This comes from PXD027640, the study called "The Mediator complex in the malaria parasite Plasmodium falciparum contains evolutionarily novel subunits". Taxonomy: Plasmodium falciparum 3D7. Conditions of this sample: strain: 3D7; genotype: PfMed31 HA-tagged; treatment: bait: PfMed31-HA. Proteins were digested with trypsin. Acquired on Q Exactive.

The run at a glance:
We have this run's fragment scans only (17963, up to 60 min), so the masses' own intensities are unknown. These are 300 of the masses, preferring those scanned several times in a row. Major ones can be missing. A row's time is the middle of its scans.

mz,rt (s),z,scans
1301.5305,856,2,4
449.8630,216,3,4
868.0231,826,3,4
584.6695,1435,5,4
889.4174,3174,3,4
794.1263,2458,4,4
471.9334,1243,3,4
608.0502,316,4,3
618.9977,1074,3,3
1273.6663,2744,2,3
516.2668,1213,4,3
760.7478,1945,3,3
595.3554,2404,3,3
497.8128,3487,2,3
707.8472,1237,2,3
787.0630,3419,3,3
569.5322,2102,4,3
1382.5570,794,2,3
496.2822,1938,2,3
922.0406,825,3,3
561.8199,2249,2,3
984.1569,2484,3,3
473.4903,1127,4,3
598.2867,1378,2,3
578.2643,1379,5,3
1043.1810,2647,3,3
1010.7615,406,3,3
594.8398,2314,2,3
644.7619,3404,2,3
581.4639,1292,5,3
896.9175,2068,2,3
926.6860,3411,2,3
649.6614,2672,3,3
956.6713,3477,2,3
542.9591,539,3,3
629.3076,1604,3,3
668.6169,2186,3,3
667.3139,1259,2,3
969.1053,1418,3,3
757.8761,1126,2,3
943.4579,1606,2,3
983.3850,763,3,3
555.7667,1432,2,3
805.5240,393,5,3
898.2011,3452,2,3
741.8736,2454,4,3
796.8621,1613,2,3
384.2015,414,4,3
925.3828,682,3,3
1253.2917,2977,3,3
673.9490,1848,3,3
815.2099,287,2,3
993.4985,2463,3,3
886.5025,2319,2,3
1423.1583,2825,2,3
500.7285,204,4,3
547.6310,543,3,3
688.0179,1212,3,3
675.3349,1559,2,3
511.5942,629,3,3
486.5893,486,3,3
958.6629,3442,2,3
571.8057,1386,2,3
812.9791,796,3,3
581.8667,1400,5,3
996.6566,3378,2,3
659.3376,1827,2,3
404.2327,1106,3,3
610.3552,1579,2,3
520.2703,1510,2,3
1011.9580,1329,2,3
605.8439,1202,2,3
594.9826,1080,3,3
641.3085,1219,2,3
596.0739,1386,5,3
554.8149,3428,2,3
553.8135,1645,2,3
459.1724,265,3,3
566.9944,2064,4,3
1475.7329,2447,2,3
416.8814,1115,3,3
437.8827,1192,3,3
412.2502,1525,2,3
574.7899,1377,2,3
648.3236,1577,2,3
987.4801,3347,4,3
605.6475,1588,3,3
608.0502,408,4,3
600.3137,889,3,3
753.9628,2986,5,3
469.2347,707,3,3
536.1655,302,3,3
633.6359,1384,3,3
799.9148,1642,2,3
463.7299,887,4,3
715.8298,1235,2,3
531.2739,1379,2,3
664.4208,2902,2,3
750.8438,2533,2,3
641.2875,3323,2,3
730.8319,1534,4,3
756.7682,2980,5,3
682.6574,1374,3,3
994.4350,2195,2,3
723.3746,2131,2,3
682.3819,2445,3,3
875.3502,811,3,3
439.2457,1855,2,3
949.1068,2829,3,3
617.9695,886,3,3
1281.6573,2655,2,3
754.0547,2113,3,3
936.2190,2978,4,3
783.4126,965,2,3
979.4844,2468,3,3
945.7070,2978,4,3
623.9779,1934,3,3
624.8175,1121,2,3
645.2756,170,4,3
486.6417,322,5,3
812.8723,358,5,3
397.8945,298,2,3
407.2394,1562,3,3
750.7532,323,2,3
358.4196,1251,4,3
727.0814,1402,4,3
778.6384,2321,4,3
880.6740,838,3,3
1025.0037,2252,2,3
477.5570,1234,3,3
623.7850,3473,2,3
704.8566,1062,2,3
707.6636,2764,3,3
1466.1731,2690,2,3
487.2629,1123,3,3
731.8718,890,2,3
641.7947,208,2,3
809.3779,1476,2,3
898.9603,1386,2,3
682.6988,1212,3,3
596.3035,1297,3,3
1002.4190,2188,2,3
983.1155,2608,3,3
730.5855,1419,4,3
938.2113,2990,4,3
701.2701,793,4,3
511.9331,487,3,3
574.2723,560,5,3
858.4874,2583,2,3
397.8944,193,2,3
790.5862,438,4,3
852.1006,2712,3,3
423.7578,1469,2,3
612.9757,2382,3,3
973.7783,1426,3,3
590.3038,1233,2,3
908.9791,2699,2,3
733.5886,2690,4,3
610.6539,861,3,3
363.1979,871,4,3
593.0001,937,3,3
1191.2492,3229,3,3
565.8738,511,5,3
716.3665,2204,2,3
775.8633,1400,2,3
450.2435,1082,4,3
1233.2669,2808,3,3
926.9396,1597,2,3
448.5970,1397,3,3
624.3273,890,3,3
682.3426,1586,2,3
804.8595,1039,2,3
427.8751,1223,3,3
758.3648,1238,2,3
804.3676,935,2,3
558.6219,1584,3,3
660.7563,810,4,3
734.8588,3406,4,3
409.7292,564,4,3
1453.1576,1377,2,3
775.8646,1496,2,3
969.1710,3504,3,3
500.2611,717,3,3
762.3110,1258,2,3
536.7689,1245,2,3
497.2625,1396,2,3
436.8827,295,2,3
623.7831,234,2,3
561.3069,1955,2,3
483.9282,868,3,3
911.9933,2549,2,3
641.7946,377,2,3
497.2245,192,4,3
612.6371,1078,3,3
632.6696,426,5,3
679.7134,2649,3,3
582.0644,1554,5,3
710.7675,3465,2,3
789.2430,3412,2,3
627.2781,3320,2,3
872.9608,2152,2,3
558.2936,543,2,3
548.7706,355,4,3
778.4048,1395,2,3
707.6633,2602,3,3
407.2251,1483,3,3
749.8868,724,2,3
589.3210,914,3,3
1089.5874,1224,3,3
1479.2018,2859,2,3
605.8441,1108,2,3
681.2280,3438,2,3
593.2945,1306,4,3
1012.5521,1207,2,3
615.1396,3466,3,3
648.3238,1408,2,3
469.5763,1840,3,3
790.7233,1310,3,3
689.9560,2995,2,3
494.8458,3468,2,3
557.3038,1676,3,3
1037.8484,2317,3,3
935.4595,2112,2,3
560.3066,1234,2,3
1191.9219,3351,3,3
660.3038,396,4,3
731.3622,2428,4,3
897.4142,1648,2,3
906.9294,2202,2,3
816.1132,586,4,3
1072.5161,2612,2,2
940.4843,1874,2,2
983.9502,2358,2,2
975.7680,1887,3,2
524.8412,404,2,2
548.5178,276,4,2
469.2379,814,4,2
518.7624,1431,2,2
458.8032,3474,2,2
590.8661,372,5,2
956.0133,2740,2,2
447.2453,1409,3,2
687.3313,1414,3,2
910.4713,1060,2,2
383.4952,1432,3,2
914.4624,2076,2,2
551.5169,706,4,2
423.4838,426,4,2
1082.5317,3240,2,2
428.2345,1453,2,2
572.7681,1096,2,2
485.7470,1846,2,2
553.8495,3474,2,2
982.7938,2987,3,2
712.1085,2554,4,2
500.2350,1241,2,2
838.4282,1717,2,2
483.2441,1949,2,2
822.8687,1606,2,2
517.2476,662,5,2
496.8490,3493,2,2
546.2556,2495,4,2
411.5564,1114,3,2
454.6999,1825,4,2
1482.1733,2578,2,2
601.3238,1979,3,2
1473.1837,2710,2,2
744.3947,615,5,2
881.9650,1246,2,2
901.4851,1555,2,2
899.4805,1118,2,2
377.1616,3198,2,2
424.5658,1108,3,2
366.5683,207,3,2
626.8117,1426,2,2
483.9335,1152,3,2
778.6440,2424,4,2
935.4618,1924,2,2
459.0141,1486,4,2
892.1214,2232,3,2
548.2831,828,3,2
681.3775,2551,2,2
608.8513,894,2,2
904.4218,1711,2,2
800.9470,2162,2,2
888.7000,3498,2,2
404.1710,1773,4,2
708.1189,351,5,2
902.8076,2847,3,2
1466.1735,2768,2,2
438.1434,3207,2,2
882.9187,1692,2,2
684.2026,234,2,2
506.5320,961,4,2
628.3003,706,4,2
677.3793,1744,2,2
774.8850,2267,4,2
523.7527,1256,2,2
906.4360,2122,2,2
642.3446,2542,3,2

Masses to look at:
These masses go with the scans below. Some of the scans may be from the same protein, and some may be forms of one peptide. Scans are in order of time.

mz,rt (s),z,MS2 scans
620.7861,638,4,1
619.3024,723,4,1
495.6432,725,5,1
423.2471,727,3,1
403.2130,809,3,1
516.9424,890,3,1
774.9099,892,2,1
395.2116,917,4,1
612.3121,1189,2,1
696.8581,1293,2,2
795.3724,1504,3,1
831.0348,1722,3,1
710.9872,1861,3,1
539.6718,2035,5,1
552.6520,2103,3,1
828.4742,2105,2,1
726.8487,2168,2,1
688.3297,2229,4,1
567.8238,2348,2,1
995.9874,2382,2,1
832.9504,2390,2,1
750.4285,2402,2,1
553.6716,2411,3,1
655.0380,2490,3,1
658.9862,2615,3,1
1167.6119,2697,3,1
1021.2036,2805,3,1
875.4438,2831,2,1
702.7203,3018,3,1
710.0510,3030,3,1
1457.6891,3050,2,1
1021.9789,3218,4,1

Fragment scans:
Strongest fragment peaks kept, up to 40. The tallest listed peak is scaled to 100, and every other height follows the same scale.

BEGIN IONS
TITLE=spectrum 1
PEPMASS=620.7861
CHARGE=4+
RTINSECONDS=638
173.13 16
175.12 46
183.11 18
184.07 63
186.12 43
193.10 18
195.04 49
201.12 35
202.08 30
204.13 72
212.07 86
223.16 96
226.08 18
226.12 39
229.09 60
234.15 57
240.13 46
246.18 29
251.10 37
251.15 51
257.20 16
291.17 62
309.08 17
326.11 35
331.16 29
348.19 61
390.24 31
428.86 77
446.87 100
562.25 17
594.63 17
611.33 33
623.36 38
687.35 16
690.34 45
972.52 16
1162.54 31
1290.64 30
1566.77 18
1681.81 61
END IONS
Peak identities:
b2-NH3: 212.07
b2: 229.09
y2: 234.15
b3-NH3: 326.11
y3-NH3: 331.16
y3: 348.19
y10: 1162.54
y11: 1290.64
y13: 1566.77
y14: 1681.81
Top candidate: NNNNNEVDYIKKDEDNNVNSK
ID confidence: 90%
Not ruled out: none close

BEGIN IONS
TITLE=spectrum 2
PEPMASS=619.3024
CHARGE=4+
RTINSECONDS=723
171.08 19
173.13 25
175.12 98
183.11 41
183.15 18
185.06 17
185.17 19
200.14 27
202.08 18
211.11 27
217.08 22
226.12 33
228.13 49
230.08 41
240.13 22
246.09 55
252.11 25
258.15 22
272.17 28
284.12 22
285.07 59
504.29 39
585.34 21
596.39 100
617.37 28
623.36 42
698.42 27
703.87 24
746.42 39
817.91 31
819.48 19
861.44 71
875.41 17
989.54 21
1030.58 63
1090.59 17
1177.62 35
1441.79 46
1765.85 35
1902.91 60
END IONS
Peak identities:
y1: 175.12
a2: 200.14
int SN: 202.08
b2-NH3: 211.11
b2: 228.13
int NM: 246.09
y4: 504.29
y5: 617.37
y12²⁺: 703.87
y6: 746.42
y14²⁺: 817.91
y7: 861.44
y8: 989.54
y9: 1090.59
y10: 1177.62
y15: 1765.85
y16: 1902.91
Top candidate: LNMNVHMNNTQSTKDEISNKR
ID confidence: 99%
Not ruled out: none close

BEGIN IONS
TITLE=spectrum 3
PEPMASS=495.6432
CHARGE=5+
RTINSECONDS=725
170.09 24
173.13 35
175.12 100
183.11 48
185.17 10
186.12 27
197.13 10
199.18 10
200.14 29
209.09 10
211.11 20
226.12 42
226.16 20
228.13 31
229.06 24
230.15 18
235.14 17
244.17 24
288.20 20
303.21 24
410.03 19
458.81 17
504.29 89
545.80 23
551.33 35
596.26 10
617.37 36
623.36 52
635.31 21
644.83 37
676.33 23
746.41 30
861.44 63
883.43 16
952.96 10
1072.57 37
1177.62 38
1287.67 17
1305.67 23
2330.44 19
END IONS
Same neutral mass as scan 2, in a different charge state and at about the same time. The peaks in common include scan 2's b2, y1, y4, y5, y6, y7 and y10.
Peak identities:
y1: 175.12
a2: 200.14
b2-NH3: 211.11
b2: 228.13
int TK: 230.15
y2: 303.21
y4: 504.29
y9²⁺: 545.80
y5: 617.37
y11-NH3²⁺: 644.83
y6: 746.41
y7: 861.44
y15²⁺: 883.43
y9-H2O: 1072.57
y10: 1177.62
y11-H2O: 1287.67
y11: 1305.67
Top candidate: LNMNVHMNNTQSTKDEISNKR
ID confidence: 99%
Not ruled out: none close

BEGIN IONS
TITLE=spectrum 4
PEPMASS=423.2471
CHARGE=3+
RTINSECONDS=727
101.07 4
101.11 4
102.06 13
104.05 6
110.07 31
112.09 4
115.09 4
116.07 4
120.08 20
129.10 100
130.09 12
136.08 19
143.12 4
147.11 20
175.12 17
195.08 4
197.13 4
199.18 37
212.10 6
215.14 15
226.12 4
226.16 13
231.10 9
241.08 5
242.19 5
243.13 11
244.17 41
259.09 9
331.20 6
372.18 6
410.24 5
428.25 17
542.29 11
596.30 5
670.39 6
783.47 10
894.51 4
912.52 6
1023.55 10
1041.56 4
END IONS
Peak identities:
imm K: 101.11
imm E: 102.06
y1-H2O: 129.10
y1-NH3: 130.09
y1: 147.11
a2: 199.18
y2-H2O: 226.16
y2: 244.17
y3: 331.20
int IEE: 372.18
y4-H2O: 410.24
y4: 428.25
y5: 542.29
y6: 670.39
y7: 783.47
y8-H2O: 894.51
y8: 912.52
y9-H2O: 1023.55
y9: 1041.56
Top candidate: IIEELKNPSPK
ID confidence: 99%
Not ruled out: none close

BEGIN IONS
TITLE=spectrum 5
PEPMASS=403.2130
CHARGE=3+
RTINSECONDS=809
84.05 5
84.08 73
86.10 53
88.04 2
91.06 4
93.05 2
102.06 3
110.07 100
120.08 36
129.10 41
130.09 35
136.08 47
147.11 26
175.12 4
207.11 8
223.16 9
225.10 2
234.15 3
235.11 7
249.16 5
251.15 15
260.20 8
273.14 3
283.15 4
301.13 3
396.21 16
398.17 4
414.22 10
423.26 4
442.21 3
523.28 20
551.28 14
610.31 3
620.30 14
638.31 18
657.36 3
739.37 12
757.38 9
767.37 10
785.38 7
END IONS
Peak identities:
imm K-NH3: 84.08
imm L/I: 86.10
imm H: 110.07
imm F: 120.08
y1-H2O: 129.10
y1-NH3: 130.09
imm Y: 136.08
y1: 147.11
int SF-CO: 207.11
a2: 223.16
int HS: 225.10
int SF: 235.11
b2: 251.15
y2: 260.20
int YH-CO: 273.14
int YH: 301.13
b3-H2O: 396.21
int SFY: 398.17
b3: 414.22
y3: 423.26
a4: 523.28
b4: 551.28
a5: 610.31
b5-H2O: 620.30
b5: 638.31
y5: 657.36
a6: 757.38
b6-H2O: 767.37
b6: 785.38
Top candidate: HLYHSFYLK
ID confidence: 99%
Not ruled out: none close

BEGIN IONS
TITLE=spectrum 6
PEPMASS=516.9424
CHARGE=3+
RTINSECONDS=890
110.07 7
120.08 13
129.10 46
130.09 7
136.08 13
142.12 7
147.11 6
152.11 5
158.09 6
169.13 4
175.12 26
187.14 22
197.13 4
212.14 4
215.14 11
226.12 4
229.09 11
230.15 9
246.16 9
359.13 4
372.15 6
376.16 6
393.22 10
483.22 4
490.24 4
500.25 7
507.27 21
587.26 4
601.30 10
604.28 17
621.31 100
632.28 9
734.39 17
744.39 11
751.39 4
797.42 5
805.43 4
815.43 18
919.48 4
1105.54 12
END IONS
Peak identities:
imm F: 120.08
y1-NH3: 158.09
y1: 175.12
a2: 187.14
b2-H2O: 197.13
int TK-H2O: 212.14
b2: 215.14
int NN: 229.09
int TK: 230.15
y2: 246.16
int GENA: 372.15
int NNF: 376.16
y3: 393.22
y4-NH3: 490.24
y4: 507.27
y5-NH3: 604.28
y5: 621.31
y6: 734.39
b7: 744.39
b8-H2O: 797.42
y7: 805.43
b8: 815.43
y8: 919.48
y10: 1105.54
Top candidate: LTTKGENAINNFAR
ID confidence: 99%
Not ruled out: none close

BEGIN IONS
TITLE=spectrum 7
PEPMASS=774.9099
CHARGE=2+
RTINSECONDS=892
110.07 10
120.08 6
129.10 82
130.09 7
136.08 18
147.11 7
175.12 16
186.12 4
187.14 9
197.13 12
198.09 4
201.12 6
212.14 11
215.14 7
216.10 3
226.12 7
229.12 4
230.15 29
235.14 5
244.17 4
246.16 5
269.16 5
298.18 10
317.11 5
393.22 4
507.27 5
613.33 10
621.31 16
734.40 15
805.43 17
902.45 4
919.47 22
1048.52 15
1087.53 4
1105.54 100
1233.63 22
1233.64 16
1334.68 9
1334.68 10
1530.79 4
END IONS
The same neutral mass as scan 6, at another charge and at about the same time. The peaks in common include that scan's y2, y3, y4, y5, y6, y7, y8 and y10.
Peak identities:
imm F: 120.08
y1: 175.12
int KG: 186.12
a2: 187.14
b2-H2O: 197.13
int TK-H2O: 212.14
b2: 215.14
int TK: 230.15
y2: 246.16
b3-H2O: 298.18
y3: 393.22
y4: 507.27
y5: 621.31
y6: 734.40
y7: 805.43
y8-NH3: 902.45
y8: 919.47
y9: 1048.52
y10-H2O: 1087.53
y10: 1105.54
y11: 1233.63
y12: 1334.68
Top candidate: LTTKGENAINNFAR
ID confidence: 99%
Not ruled out: none close

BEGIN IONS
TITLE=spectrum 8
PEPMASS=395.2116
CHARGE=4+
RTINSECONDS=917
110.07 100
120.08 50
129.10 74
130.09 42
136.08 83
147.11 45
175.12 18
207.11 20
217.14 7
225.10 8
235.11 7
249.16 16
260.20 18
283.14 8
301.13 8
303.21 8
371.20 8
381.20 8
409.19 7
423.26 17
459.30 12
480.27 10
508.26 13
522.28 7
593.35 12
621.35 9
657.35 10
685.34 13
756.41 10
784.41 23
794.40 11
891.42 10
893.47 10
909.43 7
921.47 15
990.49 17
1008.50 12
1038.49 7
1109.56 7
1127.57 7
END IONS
Relative to scan 5, this peptide measures about 370.20 Da heavier. Shared peaks include scan 5's y1, y2, y3 and y5. Shifted by that mass: scan 5's b2 to 621.35 (b5 here), b3 to 784.41 (b6 here), b4 to 921.47 (b7 here), b5 to 1008.50 (b8 here).
Peak identities:
imm H: 110.07
imm F: 120.08
y1-H2O: 129.10
y1-NH3: 130.09
imm Y: 136.08
y1: 147.11
int SF-CO: 207.11
int HS: 225.10
int SF: 235.11
y2: 260.20
int YH: 301.13
b3: 371.20
int DRH: 409.19
y3: 423.26
a4: 480.27
b4: 508.26
int DRHL: 522.28
a5: 593.35
b5: 621.35
y5: 657.35
a6: 756.41
b6: 784.41
a7: 893.47
b7: 921.47
b8-H2O: 990.49
b8: 1008.50
Top candidate: VDRHLYHSFYLK
ID confidence: 99%
Not ruled out: none close

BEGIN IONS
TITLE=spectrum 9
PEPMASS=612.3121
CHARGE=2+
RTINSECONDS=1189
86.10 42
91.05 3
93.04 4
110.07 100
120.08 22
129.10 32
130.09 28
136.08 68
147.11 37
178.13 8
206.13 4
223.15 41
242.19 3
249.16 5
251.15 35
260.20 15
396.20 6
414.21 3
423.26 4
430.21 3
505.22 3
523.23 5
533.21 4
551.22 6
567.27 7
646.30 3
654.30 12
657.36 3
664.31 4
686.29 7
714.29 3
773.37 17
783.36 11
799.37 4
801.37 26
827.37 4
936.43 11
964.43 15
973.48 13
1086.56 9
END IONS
Against scan 5, the neutral mass is about 15.99 Da heavier. Shared peaks include scan 5's b2, b3, y1, y2, y3 and y5. Shifted by that mass: that scan's b4 to 567.27, b5 to 654.30, b6 to 801.37.
Peak identities:
imm L/I: 86.10
imm H: 110.07
imm F: 120.08
y1-H2O: 129.10
y1-NH3: 130.09
imm Y: 136.08
y1: 147.11
a2: 223.15
y2-H2O: 242.19
b2: 251.15
y2: 260.20
b3-H2O: 396.20
b3: 414.21
y3: 423.26
int LYH(ox): 430.21
int YH(ox)SF: 551.22
b4: 567.27
b5: 654.30
y5: 657.36
a6: 773.37
b6-H2O: 783.36
b6: 801.37
a7: 936.43
b7: 964.43
y7: 973.48
y8: 1086.56
Top candidate: HLYH(ox)SFYLK
ID confidence: 75%
Not ruled out: none close

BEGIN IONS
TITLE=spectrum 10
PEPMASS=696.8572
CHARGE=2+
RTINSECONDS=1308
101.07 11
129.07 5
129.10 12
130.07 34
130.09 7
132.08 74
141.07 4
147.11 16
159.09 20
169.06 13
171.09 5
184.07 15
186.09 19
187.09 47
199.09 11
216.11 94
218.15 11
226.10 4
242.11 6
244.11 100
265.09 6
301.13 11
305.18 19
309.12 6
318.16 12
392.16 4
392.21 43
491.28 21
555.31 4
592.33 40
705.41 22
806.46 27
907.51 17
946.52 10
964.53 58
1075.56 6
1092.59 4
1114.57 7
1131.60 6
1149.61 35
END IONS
Peak identities: no assignments
Top candidate: no confident match

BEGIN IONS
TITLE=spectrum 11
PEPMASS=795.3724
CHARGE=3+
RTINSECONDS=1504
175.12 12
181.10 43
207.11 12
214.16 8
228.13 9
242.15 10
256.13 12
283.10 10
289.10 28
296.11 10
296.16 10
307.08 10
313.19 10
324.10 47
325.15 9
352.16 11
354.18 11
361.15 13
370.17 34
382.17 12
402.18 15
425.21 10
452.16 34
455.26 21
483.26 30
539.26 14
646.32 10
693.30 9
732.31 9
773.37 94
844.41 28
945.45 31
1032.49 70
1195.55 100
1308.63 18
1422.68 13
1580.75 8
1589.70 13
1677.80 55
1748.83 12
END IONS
Peak identities:
y1: 175.12
int QL-CO: 214.16
int NI: 228.13
int QL: 242.15
int PGT: 256.13
int C(cam)Q: 289.10
a2: 296.11
int QLA: 313.19
b2: 324.10
int PGTN: 370.17
int C(cam)QL: 402.18
y3: 425.21
b3: 452.16
int PGTNI: 483.26
y4: 539.26
int PGTNIY: 646.32
y6: 773.37
y7: 844.41
y8: 945.45
y9: 1032.49
y10: 1195.55
y11: 1308.63
y12: 1422.68
y14: 1580.75
y15: 1677.80
y16: 1748.83
Top candidate: YC(cam)QLAAPGTNIYSTAPHNSYR
ID confidence: 99%
Not ruled out: none close

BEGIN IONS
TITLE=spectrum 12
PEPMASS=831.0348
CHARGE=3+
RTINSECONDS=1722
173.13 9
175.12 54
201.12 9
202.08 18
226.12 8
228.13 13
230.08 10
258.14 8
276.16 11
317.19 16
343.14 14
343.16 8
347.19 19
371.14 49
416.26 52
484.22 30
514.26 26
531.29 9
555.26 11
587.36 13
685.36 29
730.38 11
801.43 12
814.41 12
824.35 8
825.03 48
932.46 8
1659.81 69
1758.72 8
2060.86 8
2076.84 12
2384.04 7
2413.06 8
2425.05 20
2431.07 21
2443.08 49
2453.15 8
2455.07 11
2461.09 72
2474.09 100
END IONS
Peak identities: no assignments
Top candidate: unassigned

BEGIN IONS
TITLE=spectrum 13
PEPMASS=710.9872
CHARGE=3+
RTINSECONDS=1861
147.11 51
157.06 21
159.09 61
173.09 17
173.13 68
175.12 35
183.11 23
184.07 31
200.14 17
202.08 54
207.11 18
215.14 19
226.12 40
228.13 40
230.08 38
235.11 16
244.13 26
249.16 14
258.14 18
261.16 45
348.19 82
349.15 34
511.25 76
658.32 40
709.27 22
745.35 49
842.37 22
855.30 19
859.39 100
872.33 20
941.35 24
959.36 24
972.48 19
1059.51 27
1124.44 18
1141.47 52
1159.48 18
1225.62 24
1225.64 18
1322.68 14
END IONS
Peak identities:
y1: 147.11
int IN-CO: 200.14
a2: 202.08
int SF-CO: 207.11
int IN: 228.13
b2: 230.08
int SF: 235.11
y2-NH3: 244.13
y2: 261.16
y3: 348.19
int NSF: 349.15
y4: 511.25
y5: 658.32
b6: 709.27
y6: 745.35
y7-NH3: 842.37
b7-NH3: 855.30
y7: 859.39
b7: 872.33
b8-H2O: 941.35
b8: 959.36
y8: 972.48
y9: 1059.51
b10-H2O: 1141.47
b10: 1159.48
Top candidate: NDNNNHYSLSINSFYSNK
ID confidence: 99%
Not ruled out: none close

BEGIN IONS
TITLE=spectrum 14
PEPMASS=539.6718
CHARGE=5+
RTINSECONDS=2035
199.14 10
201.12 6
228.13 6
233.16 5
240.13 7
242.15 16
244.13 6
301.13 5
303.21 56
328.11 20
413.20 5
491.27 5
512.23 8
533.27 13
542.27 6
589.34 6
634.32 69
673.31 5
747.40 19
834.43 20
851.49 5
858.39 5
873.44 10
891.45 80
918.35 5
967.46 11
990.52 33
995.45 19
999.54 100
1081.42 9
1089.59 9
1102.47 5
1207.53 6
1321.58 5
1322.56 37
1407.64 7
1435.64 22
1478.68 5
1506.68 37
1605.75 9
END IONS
Peak identities: no assignments
Top candidate: no confident match

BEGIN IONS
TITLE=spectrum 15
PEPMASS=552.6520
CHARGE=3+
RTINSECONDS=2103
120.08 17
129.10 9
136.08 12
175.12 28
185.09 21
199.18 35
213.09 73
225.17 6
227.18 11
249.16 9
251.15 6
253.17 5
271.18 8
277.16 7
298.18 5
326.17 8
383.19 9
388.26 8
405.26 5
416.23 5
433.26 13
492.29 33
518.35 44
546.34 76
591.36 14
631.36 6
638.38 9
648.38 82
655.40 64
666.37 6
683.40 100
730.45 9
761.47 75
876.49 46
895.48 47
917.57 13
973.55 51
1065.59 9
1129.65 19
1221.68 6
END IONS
Peak identities:
imm F: 120.08
imm Y: 136.08
y1: 175.12
int PD-CO: 185.09
int PD: 213.09
int LY-CO: 249.16
int LH: 251.15
b2-NH3: 253.17
y2-NH3: 271.18
int LY: 277.16
int PDI: 326.17
int PDIG: 383.19
a3: 405.26
b3-NH3: 416.23
b3: 433.26
y4: 492.29
a4: 518.35
b4: 546.34
y5: 591.36
y6-NH3: 631.36
y6: 648.38
a5: 655.40
b5-NH3: 666.37
b5: 683.40
y7: 761.47
y8: 876.49
b7: 895.48
y9: 973.55
b9: 1065.59
b11: 1221.68
Top candidate: RLYLHPDIGVGFLR
ID confidence: 99%
Not ruled out: none close

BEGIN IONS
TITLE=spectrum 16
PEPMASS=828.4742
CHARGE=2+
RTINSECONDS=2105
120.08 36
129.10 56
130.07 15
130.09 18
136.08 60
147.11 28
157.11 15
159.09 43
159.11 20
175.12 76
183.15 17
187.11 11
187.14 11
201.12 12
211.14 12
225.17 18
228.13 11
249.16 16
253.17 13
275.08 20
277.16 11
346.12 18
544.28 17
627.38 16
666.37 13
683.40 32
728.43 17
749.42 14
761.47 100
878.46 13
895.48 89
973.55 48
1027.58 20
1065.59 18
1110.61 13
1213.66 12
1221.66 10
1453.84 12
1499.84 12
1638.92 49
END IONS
Same neutral mass as scan 15, at another charge and at about the same time. The peaks in common include that scan's b5, b7, b9, y1, y7 and y9.
Peak identities:
imm F: 120.08
imm Y: 136.08
y1-H2O: 157.11
y1: 175.12
int LY-CO: 249.16
b2-NH3: 253.17
int LY: 277.16
b5-NH3: 666.37
b5: 683.40
y7: 761.47
b7-NH3: 878.46
b7: 895.48
y9: 973.55
b9: 1065.59
y10: 1110.61
y13: 1499.84
Top candidate: RLYLHPDIGVGFLR
ID confidence: 99%
Not ruled out: none close

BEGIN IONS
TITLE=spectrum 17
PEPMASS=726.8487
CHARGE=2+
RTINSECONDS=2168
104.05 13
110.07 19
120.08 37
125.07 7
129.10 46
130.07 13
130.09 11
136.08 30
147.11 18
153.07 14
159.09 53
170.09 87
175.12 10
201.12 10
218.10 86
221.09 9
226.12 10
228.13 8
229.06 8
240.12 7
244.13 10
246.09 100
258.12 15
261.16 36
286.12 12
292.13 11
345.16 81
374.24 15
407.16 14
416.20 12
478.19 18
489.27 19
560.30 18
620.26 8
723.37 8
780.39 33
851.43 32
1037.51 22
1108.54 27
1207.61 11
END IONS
Peak identities:
imm M: 104.05
y1-H2O: 129.10
y1-NH3: 130.09
imm Y: 136.08
y1: 147.11
imm W: 159.09
a2: 218.10
int GY: 221.09
int IN: 228.13
b2-NH3: 229.06
y2-NH3: 244.13
b2: 246.09
int AW: 258.12
y2: 261.16
int AGY: 292.13
b3: 345.16
y3: 374.24
int GYAD: 407.16
b4: 416.20
y4: 489.27
y5: 560.30
y6: 723.37
y7: 780.39
y8: 851.43
y9: 1037.51
y10: 1108.54
y11: 1207.61
Top candidate: NMVAWAGYADINK
ID confidence: 99%
Not ruled out: none close

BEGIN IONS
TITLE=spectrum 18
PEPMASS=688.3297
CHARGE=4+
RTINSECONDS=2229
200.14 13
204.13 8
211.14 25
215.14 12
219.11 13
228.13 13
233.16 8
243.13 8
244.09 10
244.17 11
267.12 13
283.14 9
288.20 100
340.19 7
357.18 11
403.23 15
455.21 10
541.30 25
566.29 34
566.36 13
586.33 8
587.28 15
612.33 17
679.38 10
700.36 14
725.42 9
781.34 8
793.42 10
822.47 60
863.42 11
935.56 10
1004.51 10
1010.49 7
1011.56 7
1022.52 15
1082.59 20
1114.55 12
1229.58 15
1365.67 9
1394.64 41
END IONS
Peak identities:
y2: 288.20
int NEI: 357.18
y3: 403.23
y4: 566.29
b5: 587.28
y5: 679.38
b6: 700.36
y6: 793.42
b7: 863.42
b8: 1010.49
y9: 1114.55
y10: 1229.58
Top candidate: TNKNEIYFLSSSHDGYTNIYDIR
ID confidence: 99%
Not ruled out: none close

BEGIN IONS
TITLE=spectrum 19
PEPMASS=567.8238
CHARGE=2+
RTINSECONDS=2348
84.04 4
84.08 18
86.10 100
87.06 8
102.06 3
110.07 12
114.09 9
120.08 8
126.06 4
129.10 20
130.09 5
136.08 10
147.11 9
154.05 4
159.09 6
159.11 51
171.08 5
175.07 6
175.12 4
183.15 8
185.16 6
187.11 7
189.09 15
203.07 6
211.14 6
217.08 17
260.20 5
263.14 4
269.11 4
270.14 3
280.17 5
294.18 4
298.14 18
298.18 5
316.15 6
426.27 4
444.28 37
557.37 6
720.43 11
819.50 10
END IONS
Peak identities:
imm K-NH3: 84.08
imm L/I: 86.10
y1-H2O: 129.10
y1-NH3: 130.09
imm Y: 136.08
y1: 147.11
a2: 175.07
int LP-CO: 183.15
b2: 203.07
int LP: 211.14
y2: 260.20
int VY: 263.14
int LPS-H2O: 280.17
b3-H2O: 298.14
int LPS: 298.18
b3: 316.15
y4-H2O: 426.27
y4: 444.28
y5: 557.37
y6: 720.43
y7: 819.50
Top candidate: DSIVYLPSLK
ID confidence: 99%
Not ruled out: none close

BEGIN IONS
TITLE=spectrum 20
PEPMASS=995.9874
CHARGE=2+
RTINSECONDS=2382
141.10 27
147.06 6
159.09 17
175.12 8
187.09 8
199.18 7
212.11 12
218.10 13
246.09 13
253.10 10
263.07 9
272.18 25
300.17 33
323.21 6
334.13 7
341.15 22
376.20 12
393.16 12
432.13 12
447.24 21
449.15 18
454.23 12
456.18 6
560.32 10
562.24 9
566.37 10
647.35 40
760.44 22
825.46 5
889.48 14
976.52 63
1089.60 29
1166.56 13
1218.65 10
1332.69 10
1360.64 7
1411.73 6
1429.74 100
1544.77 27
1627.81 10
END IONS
Peak identities:
imm W: 159.09
y1: 175.12
int PN: 212.11
int M(ox)D: 263.07
a2: 272.18
b2: 300.17
int WM(ox): 334.13
int PNE: 341.15
y3: 376.20
y4: 447.24
int WM(ox)D: 449.15
int PNEI: 454.23
int DPNE: 456.18
y5: 560.32
b4: 562.24
y6: 647.35
y7: 760.44
y8: 889.48
y9: 976.52
y10: 1089.60
y11: 1218.65
y12: 1332.69
y13-H2O: 1411.73
y13: 1429.74
y14: 1544.77
y15-CH4SO: 1627.81
Top candidate: IWM(ox)DPNEISEISLANSR
ID confidence: 90%
Not ruled out: none close

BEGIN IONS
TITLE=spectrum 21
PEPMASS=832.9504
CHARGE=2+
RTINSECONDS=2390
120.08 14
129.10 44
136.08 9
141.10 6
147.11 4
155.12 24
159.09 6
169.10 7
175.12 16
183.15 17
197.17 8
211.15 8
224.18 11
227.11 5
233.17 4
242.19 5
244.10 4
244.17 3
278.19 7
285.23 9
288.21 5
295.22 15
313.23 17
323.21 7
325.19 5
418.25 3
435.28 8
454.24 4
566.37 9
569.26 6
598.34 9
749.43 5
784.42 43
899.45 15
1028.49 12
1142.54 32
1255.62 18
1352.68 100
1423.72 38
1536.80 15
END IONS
Peak identities:
imm F: 120.08
imm Y: 136.08
int AP-CO: 141.10
imm W: 159.09
int AP: 169.10
y1: 175.12
int PL-CO: 183.15
int PL: 211.15
b2-H2O: 224.18
b2: 242.19
int NE: 244.10
a3: 285.23
y2: 288.21
b3-H2O: 295.22
b3: 313.23
int PLN: 325.19
y3-NH3: 418.25
y3: 435.28
int PLNE: 454.24
int PLNED: 569.26
y4: 598.34
b7-NH3: 749.43
y5: 784.42
y6: 899.45
y7: 1028.49
y8: 1142.54
y9: 1255.62
y10: 1352.68
y11: 1423.72
y12: 1536.80
Top candidate: KLAPLNEDWYFIR
ID confidence: 90%
Not ruled out: none close

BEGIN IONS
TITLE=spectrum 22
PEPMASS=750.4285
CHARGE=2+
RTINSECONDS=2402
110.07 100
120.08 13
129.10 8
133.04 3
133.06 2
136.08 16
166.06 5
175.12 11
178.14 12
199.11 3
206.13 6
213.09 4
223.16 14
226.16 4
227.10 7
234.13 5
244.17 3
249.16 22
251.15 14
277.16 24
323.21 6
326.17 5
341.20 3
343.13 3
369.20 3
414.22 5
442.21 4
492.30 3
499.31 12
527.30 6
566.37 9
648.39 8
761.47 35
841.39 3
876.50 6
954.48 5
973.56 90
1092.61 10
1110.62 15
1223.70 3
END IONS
Compared with scan 16, the neutral mass is about 156.09 Da lighter. Shared peaks include that scan's y1, y7, y9 and y10. Shifted by that mass: scan 16's b5 to 527.30 (b4 here).
Peak identities:
imm H: 110.07
imm F: 120.08
imm Y: 136.08
y1: 175.12
int PD: 213.09
int LH-CO: 223.16
a2: 249.16
int LH: 251.15
b2: 277.16
int PDI: 326.17
int YLH: 414.22
y4: 492.30
a4: 499.31
b4: 527.30
y6: 648.39
y7: 761.47
y8: 876.50
y9: 973.56
y10-H2O: 1092.61
y10: 1110.62
y11: 1223.70
Top candidate: LYLHPDIGVGFLR
ID confidence: 90%
Not ruled out: none close

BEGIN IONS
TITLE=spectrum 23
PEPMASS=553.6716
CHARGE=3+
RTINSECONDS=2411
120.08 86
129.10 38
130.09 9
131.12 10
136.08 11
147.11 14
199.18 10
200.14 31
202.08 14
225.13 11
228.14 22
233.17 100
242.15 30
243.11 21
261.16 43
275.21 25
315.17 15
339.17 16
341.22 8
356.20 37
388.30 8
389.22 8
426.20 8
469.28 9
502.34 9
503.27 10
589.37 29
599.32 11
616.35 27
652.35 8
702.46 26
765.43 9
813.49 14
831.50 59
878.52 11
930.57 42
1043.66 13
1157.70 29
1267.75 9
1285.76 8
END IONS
Peak identities:
imm F: 120.08
y1-H2O: 129.10
y1-NH3: 130.09
y1: 147.11
int NL-CO: 200.14
int SN: 202.08
int NL: 228.14
a2: 233.17
int IQ: 242.15
int QN: 243.11
b2: 261.16
y2: 275.21
int LSN: 315.17
int IQN: 356.20
y3: 388.30
int FIQ: 389.22
int IQNL: 469.28
y4: 502.34
int FIQN: 503.27
y5: 589.37
b5-NH3: 599.32
b5: 616.35
y6: 702.46
y7-H2O: 813.49
y7: 831.50
y8: 930.57
y9: 1043.66
y10: 1157.70
y11-H2O: 1267.75
y11: 1285.76
Top candidate: IFIQNLVELSNIKK
ID confidence: 90%
Not ruled out: none close

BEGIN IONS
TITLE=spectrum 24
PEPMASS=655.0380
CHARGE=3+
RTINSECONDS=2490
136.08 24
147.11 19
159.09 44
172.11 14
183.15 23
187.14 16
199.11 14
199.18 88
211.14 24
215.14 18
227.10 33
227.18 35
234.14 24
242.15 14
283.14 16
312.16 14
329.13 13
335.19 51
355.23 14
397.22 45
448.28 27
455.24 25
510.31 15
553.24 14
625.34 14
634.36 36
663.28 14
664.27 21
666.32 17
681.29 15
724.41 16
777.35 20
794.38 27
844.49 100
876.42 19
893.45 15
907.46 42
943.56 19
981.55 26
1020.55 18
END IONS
Peak identities:
y1: 147.11
int PI-CO: 183.15
int IT-CO: 187.14
a2: 199.18
int PI: 211.14
int IT: 215.14
b2: 227.18
y2: 234.14
int LQ: 242.15
y3: 335.19
b3: 355.23
int PIW: 397.22
y4: 448.28
int PIWI: 510.31
y5: 634.36
y7: 844.49
b8: 907.46
y8: 943.56
b9: 1020.55
Top candidate: ILQVDSHNIVPIWITSK
ID confidence: 99%
Not ruled out: none close

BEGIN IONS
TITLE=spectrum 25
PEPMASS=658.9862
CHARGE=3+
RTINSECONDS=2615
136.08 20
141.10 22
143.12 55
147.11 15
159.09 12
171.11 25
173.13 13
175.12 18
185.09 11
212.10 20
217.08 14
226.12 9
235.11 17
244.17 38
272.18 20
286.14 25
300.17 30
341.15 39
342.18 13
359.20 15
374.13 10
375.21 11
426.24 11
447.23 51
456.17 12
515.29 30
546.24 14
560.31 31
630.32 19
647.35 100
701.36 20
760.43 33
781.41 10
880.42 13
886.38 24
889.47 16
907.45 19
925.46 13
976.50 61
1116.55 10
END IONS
Relative to scan 20, the neutral mass is about 16.02 Da lighter. Recurring here: that scan's b2, y1, y4, y5, y6, y7, y8 and y9.
Peak identities:
imm W: 159.09
y1: 175.12
int PN: 212.10
int SE: 217.08
a2: 272.18
b2: 300.17
int PNE: 341.15
y4: 447.23
int DPNE: 456.17
b4: 546.24
y5: 560.31
y6-NH3: 630.32
y6: 647.35
y7: 760.43
b7: 886.38
y8: 889.47
y9: 976.50
Top candidate: IWMDPNEISEISLANSR
ID confidence: 90%
Not ruled out: none close
Probable co-eluting peptide: SPQLLVYAATNLADGVPSR (3+), giving b2 185.09, y3 359.20, b4 426.24, y5 515.29, y7 701.36

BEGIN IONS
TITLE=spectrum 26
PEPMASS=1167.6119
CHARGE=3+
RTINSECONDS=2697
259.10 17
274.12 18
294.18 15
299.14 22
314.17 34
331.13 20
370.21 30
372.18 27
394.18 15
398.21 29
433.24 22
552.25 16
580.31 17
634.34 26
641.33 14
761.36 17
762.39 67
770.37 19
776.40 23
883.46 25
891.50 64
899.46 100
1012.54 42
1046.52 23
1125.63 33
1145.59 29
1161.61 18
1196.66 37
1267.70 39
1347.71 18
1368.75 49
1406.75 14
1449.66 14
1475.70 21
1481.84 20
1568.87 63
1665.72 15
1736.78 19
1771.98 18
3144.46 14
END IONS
Peak identities:
b3: 299.14
int SGAD: 331.13
a4: 370.21
b4: 398.21
y5: 634.34
b6: 641.33
y6: 762.39
b7: 770.37
b8: 883.46
y16²⁺: 891.50
y7: 899.46
y8: 1012.54
b9: 1046.52
y9: 1125.63
b10: 1145.59
y10: 1196.66
y11: 1267.70
y12: 1368.75
b14: 1475.70
y13: 1481.84
y14: 1568.87
Top candidate: SPNVKDEIYVSGADIENVSLTAALIHQSVLC(cam)R with an M+2 precursor
ID confidence: 90%
Not ruled out: none close

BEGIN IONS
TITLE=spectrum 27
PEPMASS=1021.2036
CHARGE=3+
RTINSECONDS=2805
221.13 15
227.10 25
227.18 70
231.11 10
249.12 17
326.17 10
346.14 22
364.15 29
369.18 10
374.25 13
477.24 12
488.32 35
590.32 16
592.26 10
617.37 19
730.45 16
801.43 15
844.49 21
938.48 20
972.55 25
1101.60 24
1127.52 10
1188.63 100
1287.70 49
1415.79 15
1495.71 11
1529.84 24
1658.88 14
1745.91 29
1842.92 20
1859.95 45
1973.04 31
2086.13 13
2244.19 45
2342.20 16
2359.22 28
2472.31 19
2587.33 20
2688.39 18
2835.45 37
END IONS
Peak identities:
int FT-CO: 221.13
b2: 227.18
int FT-H2O: 231.11
int FT: 249.12
int FTD-H2O: 346.14
int FTD: 364.15
b3: 374.25
int IFTD: 477.24
y4: 488.32
b5: 590.32
y5: 617.37
y6: 730.45
y7: 844.49
y8: 972.55
y9: 1101.60
y10: 1188.63
y11: 1287.70
y12: 1415.79
y13: 1529.84
y14: 1658.88
y15: 1745.91
y16-NH3: 1842.92
y16: 1859.95
y17: 1973.04
y18: 2086.13
y20: 2244.19
y21-NH3: 2342.20
y21: 2359.22
y22: 2472.31
y23: 2587.33
y24: 2688.39
y25: 2835.45
Top candidate: IIFTDLDGTLLNSENKVSEQNLESLIR
ID confidence: 99%
Not ruled out: none close

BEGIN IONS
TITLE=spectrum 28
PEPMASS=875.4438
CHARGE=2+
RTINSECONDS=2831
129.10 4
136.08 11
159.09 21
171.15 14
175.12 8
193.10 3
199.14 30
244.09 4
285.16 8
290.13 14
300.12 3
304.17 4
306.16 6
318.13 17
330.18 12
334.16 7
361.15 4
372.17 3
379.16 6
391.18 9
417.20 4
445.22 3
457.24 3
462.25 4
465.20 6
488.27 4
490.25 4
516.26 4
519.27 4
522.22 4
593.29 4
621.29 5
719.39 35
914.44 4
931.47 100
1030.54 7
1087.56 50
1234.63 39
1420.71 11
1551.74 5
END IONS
Peak identities:
imm W: 159.09
a2: 171.15
y1: 175.12
b2: 199.14
int MW-CO: 290.13
int PDS: 300.12
int FGV: 304.17
int WF-CO: 306.16
int MW: 318.13
b3: 330.18
int WF: 334.16
int WFG: 391.18
int VMW: 417.20
int MWF: 465.20
a4: 488.27
int WFGV: 490.25
b4: 516.26
y4: 519.27
int MWFG: 522.22
y6: 719.39
y8-NH3: 914.44
y8: 931.47
y9: 1030.54
y10: 1087.56
y11: 1234.63
y12: 1420.71
y13: 1551.74
Top candidate: VVMWFGVPDSLAC(cam)IR
ID confidence: 99%
Not ruled out: none close

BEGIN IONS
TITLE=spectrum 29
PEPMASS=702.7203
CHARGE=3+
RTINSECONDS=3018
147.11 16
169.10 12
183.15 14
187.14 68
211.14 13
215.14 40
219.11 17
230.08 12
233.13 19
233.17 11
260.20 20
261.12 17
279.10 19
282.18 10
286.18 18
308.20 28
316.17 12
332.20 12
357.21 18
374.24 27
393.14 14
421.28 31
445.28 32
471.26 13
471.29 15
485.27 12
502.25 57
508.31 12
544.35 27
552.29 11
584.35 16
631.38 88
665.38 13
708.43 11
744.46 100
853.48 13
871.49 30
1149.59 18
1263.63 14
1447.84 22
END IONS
Peak identities:
y1: 147.11
int PI-CO: 183.15
int PI: 211.14
int DN: 230.08
a2: 233.13
y2: 260.20
b2: 261.12
int YD: 279.10
int PPI: 308.20
y3-NH3: 357.21
y3: 374.24
int YDN: 393.14
int PPIL: 421.28
y4: 445.28
b4: 471.26
int PPILS: 508.31
y5: 544.35
b5: 584.35
y6: 631.38
y7: 744.46
b8-H2O: 853.48
b8: 871.49
b10: 1149.59
b11: 1263.63
Top candidate: YPPILSTVYDNVISVANLK
ID confidence: 99%
Not ruled out: none close

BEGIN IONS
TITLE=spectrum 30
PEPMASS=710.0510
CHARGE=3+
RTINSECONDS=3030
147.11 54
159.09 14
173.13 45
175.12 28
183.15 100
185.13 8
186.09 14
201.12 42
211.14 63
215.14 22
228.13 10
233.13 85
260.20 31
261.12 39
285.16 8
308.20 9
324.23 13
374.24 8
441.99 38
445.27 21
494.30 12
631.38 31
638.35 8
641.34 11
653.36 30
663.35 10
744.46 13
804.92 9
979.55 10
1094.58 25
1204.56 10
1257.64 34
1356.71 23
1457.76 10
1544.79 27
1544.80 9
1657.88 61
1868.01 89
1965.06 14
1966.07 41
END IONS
Relative to scan 29, this peptide measures about 21.99 Da heavier. Shared peaks include that scan's b2, y1, y2, y3, y4, y6 and y7.
Peak identities:
y1: 147.11
int LS-CO: 173.13
int PI-CO: 183.15
int AN: 186.09
int LS: 201.12
int PI: 211.14
int NL: 228.13
a2: 233.13
y2: 260.20
b2: 261.12
int VAN: 285.16
int PPI: 308.20
int PIL: 324.23
y3: 374.24
y4: 445.27
y6: 631.38
b6-H2O: 653.36
y7: 744.46
y10: 1094.58
y11: 1257.64
y12: 1356.71
y13: 1457.76
y14: 1544.80
y15: 1657.88
y17: 1868.01
y18: 1965.06
Top candidate: YPPILSTVYDNVISVANLK with a sodium ion in place of a proton (+21.982 Da); the site is not settled
ID confidence: 90%
Not ruled out: none close

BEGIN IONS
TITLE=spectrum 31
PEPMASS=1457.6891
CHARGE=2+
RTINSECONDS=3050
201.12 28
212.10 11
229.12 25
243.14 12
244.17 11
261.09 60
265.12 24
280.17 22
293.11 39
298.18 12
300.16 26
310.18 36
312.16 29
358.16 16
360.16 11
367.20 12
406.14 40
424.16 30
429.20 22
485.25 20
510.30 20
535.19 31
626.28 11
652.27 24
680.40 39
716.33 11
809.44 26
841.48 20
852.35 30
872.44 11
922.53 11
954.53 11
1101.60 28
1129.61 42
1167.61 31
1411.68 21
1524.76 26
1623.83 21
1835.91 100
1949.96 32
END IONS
Peak identities:
int TV: 201.12
int NP: 212.10
int EV: 229.12
int IE: 243.14
int ME: 261.09
a2: 265.12
b2: 293.11
int VEA: 300.16
y2: 310.18
int PDV: 312.16
int EVE: 358.16
int MEV: 360.16
b3-H2O: 406.14
b3: 424.16
int EVEA: 429.20
y4: 510.30
b4-H2O: 535.19
b5: 652.27
y6: 680.40
y7: 809.44
b7: 852.35
y8: 922.53
y10: 1167.61
y12: 1411.68
y13: 1524.76
y14: 1623.83
y16: 1835.91
y17: 1949.96
Top candidate: EYMEVEALNPDVIEDNMLEGLTVYK
ID confidence: 99%
Not ruled out: none close

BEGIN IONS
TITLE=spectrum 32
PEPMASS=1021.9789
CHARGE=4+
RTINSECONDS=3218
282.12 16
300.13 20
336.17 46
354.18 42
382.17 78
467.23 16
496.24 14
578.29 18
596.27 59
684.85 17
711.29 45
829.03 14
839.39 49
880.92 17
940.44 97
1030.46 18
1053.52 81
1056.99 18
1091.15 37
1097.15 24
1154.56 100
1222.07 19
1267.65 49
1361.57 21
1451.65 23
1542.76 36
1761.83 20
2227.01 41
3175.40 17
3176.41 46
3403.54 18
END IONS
Peak identities: no assignments
Top candidate: no reliable match

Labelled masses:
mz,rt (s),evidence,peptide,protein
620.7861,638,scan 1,NNNNNEVDYIKKDEDNNVNSK,carbamoyl-phosphate synthase (ammonia) (Q8IEN3)
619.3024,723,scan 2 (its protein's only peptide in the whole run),LNMNVHMNNTQSTKDEISNKR,KHDC4/BBP-like KH-domain type I domain-containing protein (Q8I403) (rests on one peptide)
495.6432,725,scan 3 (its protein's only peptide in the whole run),LNMNVHMNNTQSTKDEISNKR,KHDC4/BBP-like KH-domain type I domain-containing protein (Q8I403) (rests on one peptide)
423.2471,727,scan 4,IIEELKNPSPK,carbamoyl-phosphate synthase (ammonia) (Q8IEN3)
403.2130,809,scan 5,HLYHSFYLK,60S ribosomal protein L19 (C6KSY6)
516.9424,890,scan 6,LTTKGENAINNFAR,40S ribosomal protein S19 (Q8IFP2)
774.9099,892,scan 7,LTTKGENAINNFAR,40S ribosomal protein S19 (Q8IFP2)
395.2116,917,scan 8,VDRHLYHSFYLK,60S ribosomal protein L19 (C6KSY6)
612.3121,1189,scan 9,HLYH(ox)SFYLK (uncertain),"60S ribosomal protein L19 (C6KSY6), if the peptide is right"
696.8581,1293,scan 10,no label,-
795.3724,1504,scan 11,YC(cam)QLAAPGTNIYSTAPHNSYR,SUB1
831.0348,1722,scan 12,no label,-
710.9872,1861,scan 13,NDNNNHYSLSINSFYSNK,SUB1
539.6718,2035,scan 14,no label,-
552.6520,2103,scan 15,RLYLHPDIGVGFLR,40S ribosomal protein S19 (Q8IFP2)
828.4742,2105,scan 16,RLYLHPDIGVGFLR,40S ribosomal protein S19 (Q8IFP2)
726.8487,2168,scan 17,NMVAWAGYADINK,SUB1
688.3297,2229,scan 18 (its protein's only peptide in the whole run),TNKNEIYFLSSSHDGYTNIYDIR,"Ribosome biogenesis protein YTM1, putative (C6KTE0) (rests on one peptide)"
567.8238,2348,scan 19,DSIVYLPSLK,SUB1
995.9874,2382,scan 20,IWM(ox)DPNEISEISLANSR,60S ribosomal protein L19 (C6KSY6)
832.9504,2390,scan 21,KLAPLNEDWYFIR,40S ribosomal protein S19 (Q8IFP2)
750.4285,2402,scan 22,LYLHPDIGVGFLR,40S ribosomal protein S19 (Q8IFP2)
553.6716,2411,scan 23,IFIQNLVELSNIKK,Deoxyribodipyrimidine photo-lyase (Q8I0W8)
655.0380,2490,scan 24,ILQVDSHNIVPIWITSK,Deoxyribodipyrimidine photo-lyase (Q8I0W8)
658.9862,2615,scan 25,IWMDPNEISEISLANSR,60S ribosomal protein L19 (C6KSY6)
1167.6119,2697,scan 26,SPNVKDEIYVSGADIENVSLTAALIHQSVLC(cam)R with an M+2 precursor,"60S ribosomal protein L6, putative (Q8IE85)"
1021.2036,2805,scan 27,IIFTDLDGTLLNSENKVSEQNLESLIR,Haloacid dehalogenase-like hydrolase (Q8IJ74)
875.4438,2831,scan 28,VVMWFGVPDSLAC(cam)IR,"60S ribosomal protein L6, putative (Q8IE85)"
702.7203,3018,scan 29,YPPILSTVYDNVISVANLK,SUB1
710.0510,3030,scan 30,"YPPILSTVYDNVISVANLK, carrying a sodium ion in place of a proton (+21.982 Da) at an undetermined site",SUB1
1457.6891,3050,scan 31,EYMEVEALNPDVIEDNMLEGLTVYK,Haloacid dehalogenase-like hydrolase (Q8IJ74)
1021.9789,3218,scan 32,no label,-

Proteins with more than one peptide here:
- Scans 1 and 4: 2 peptides of carbamoyl-phosphate synthase (ammonia) (PF3D7_1308200, Q8IEN3). These scans cover residues 401-421 and 1088-1098 of its 2375 residues.
- Scans 5, 8, 20 and 25: 3 peptides of 60S ribosomal protein L19 (PF3D7_0614500, C6KSY6). These scans cover residues 21-37 and 114-125 of its 182 residues. Scan 9 may belong here too.
- Scans 6, 7, 15, 16, 21 and 22: 4 peptides of 40S ribosomal protein S19 (PF3D7_0422400, Q8IFP2). These scans cover residues 67-79, 86-99 and 147-160 of its 170 residues.
- Scans 11, 13, 17, 19, 29 and 30: 5 peptides of Subtilisin-like protease 1 (SUB1, Q8I0V0). These scans cover residues 542-560, 562-600 and 637-659 of its 688 residues.
- Scans 23 and 24: 2 peptides of Deoxyribodipyrimidine photo-lyase (PF3D7_0513600, Q8I0W8). These scans cover residues 736-749 and 752-768 of its 1113 residues.
- Scans 26 and 28: 2 peptides of 60S ribosomal protein L6, putative (PF3D7_1323100, Q8IE85). These scans cover residues 56-70 and 136-167 of its 190 residues.
- Scans 27 and 31: 2 peptides of Haloacid dehalogenase-like hydrolase (PF3D7_1033400, Q8IJ74). These scans cover residues 23-49 and 147-171 of its 288 residues.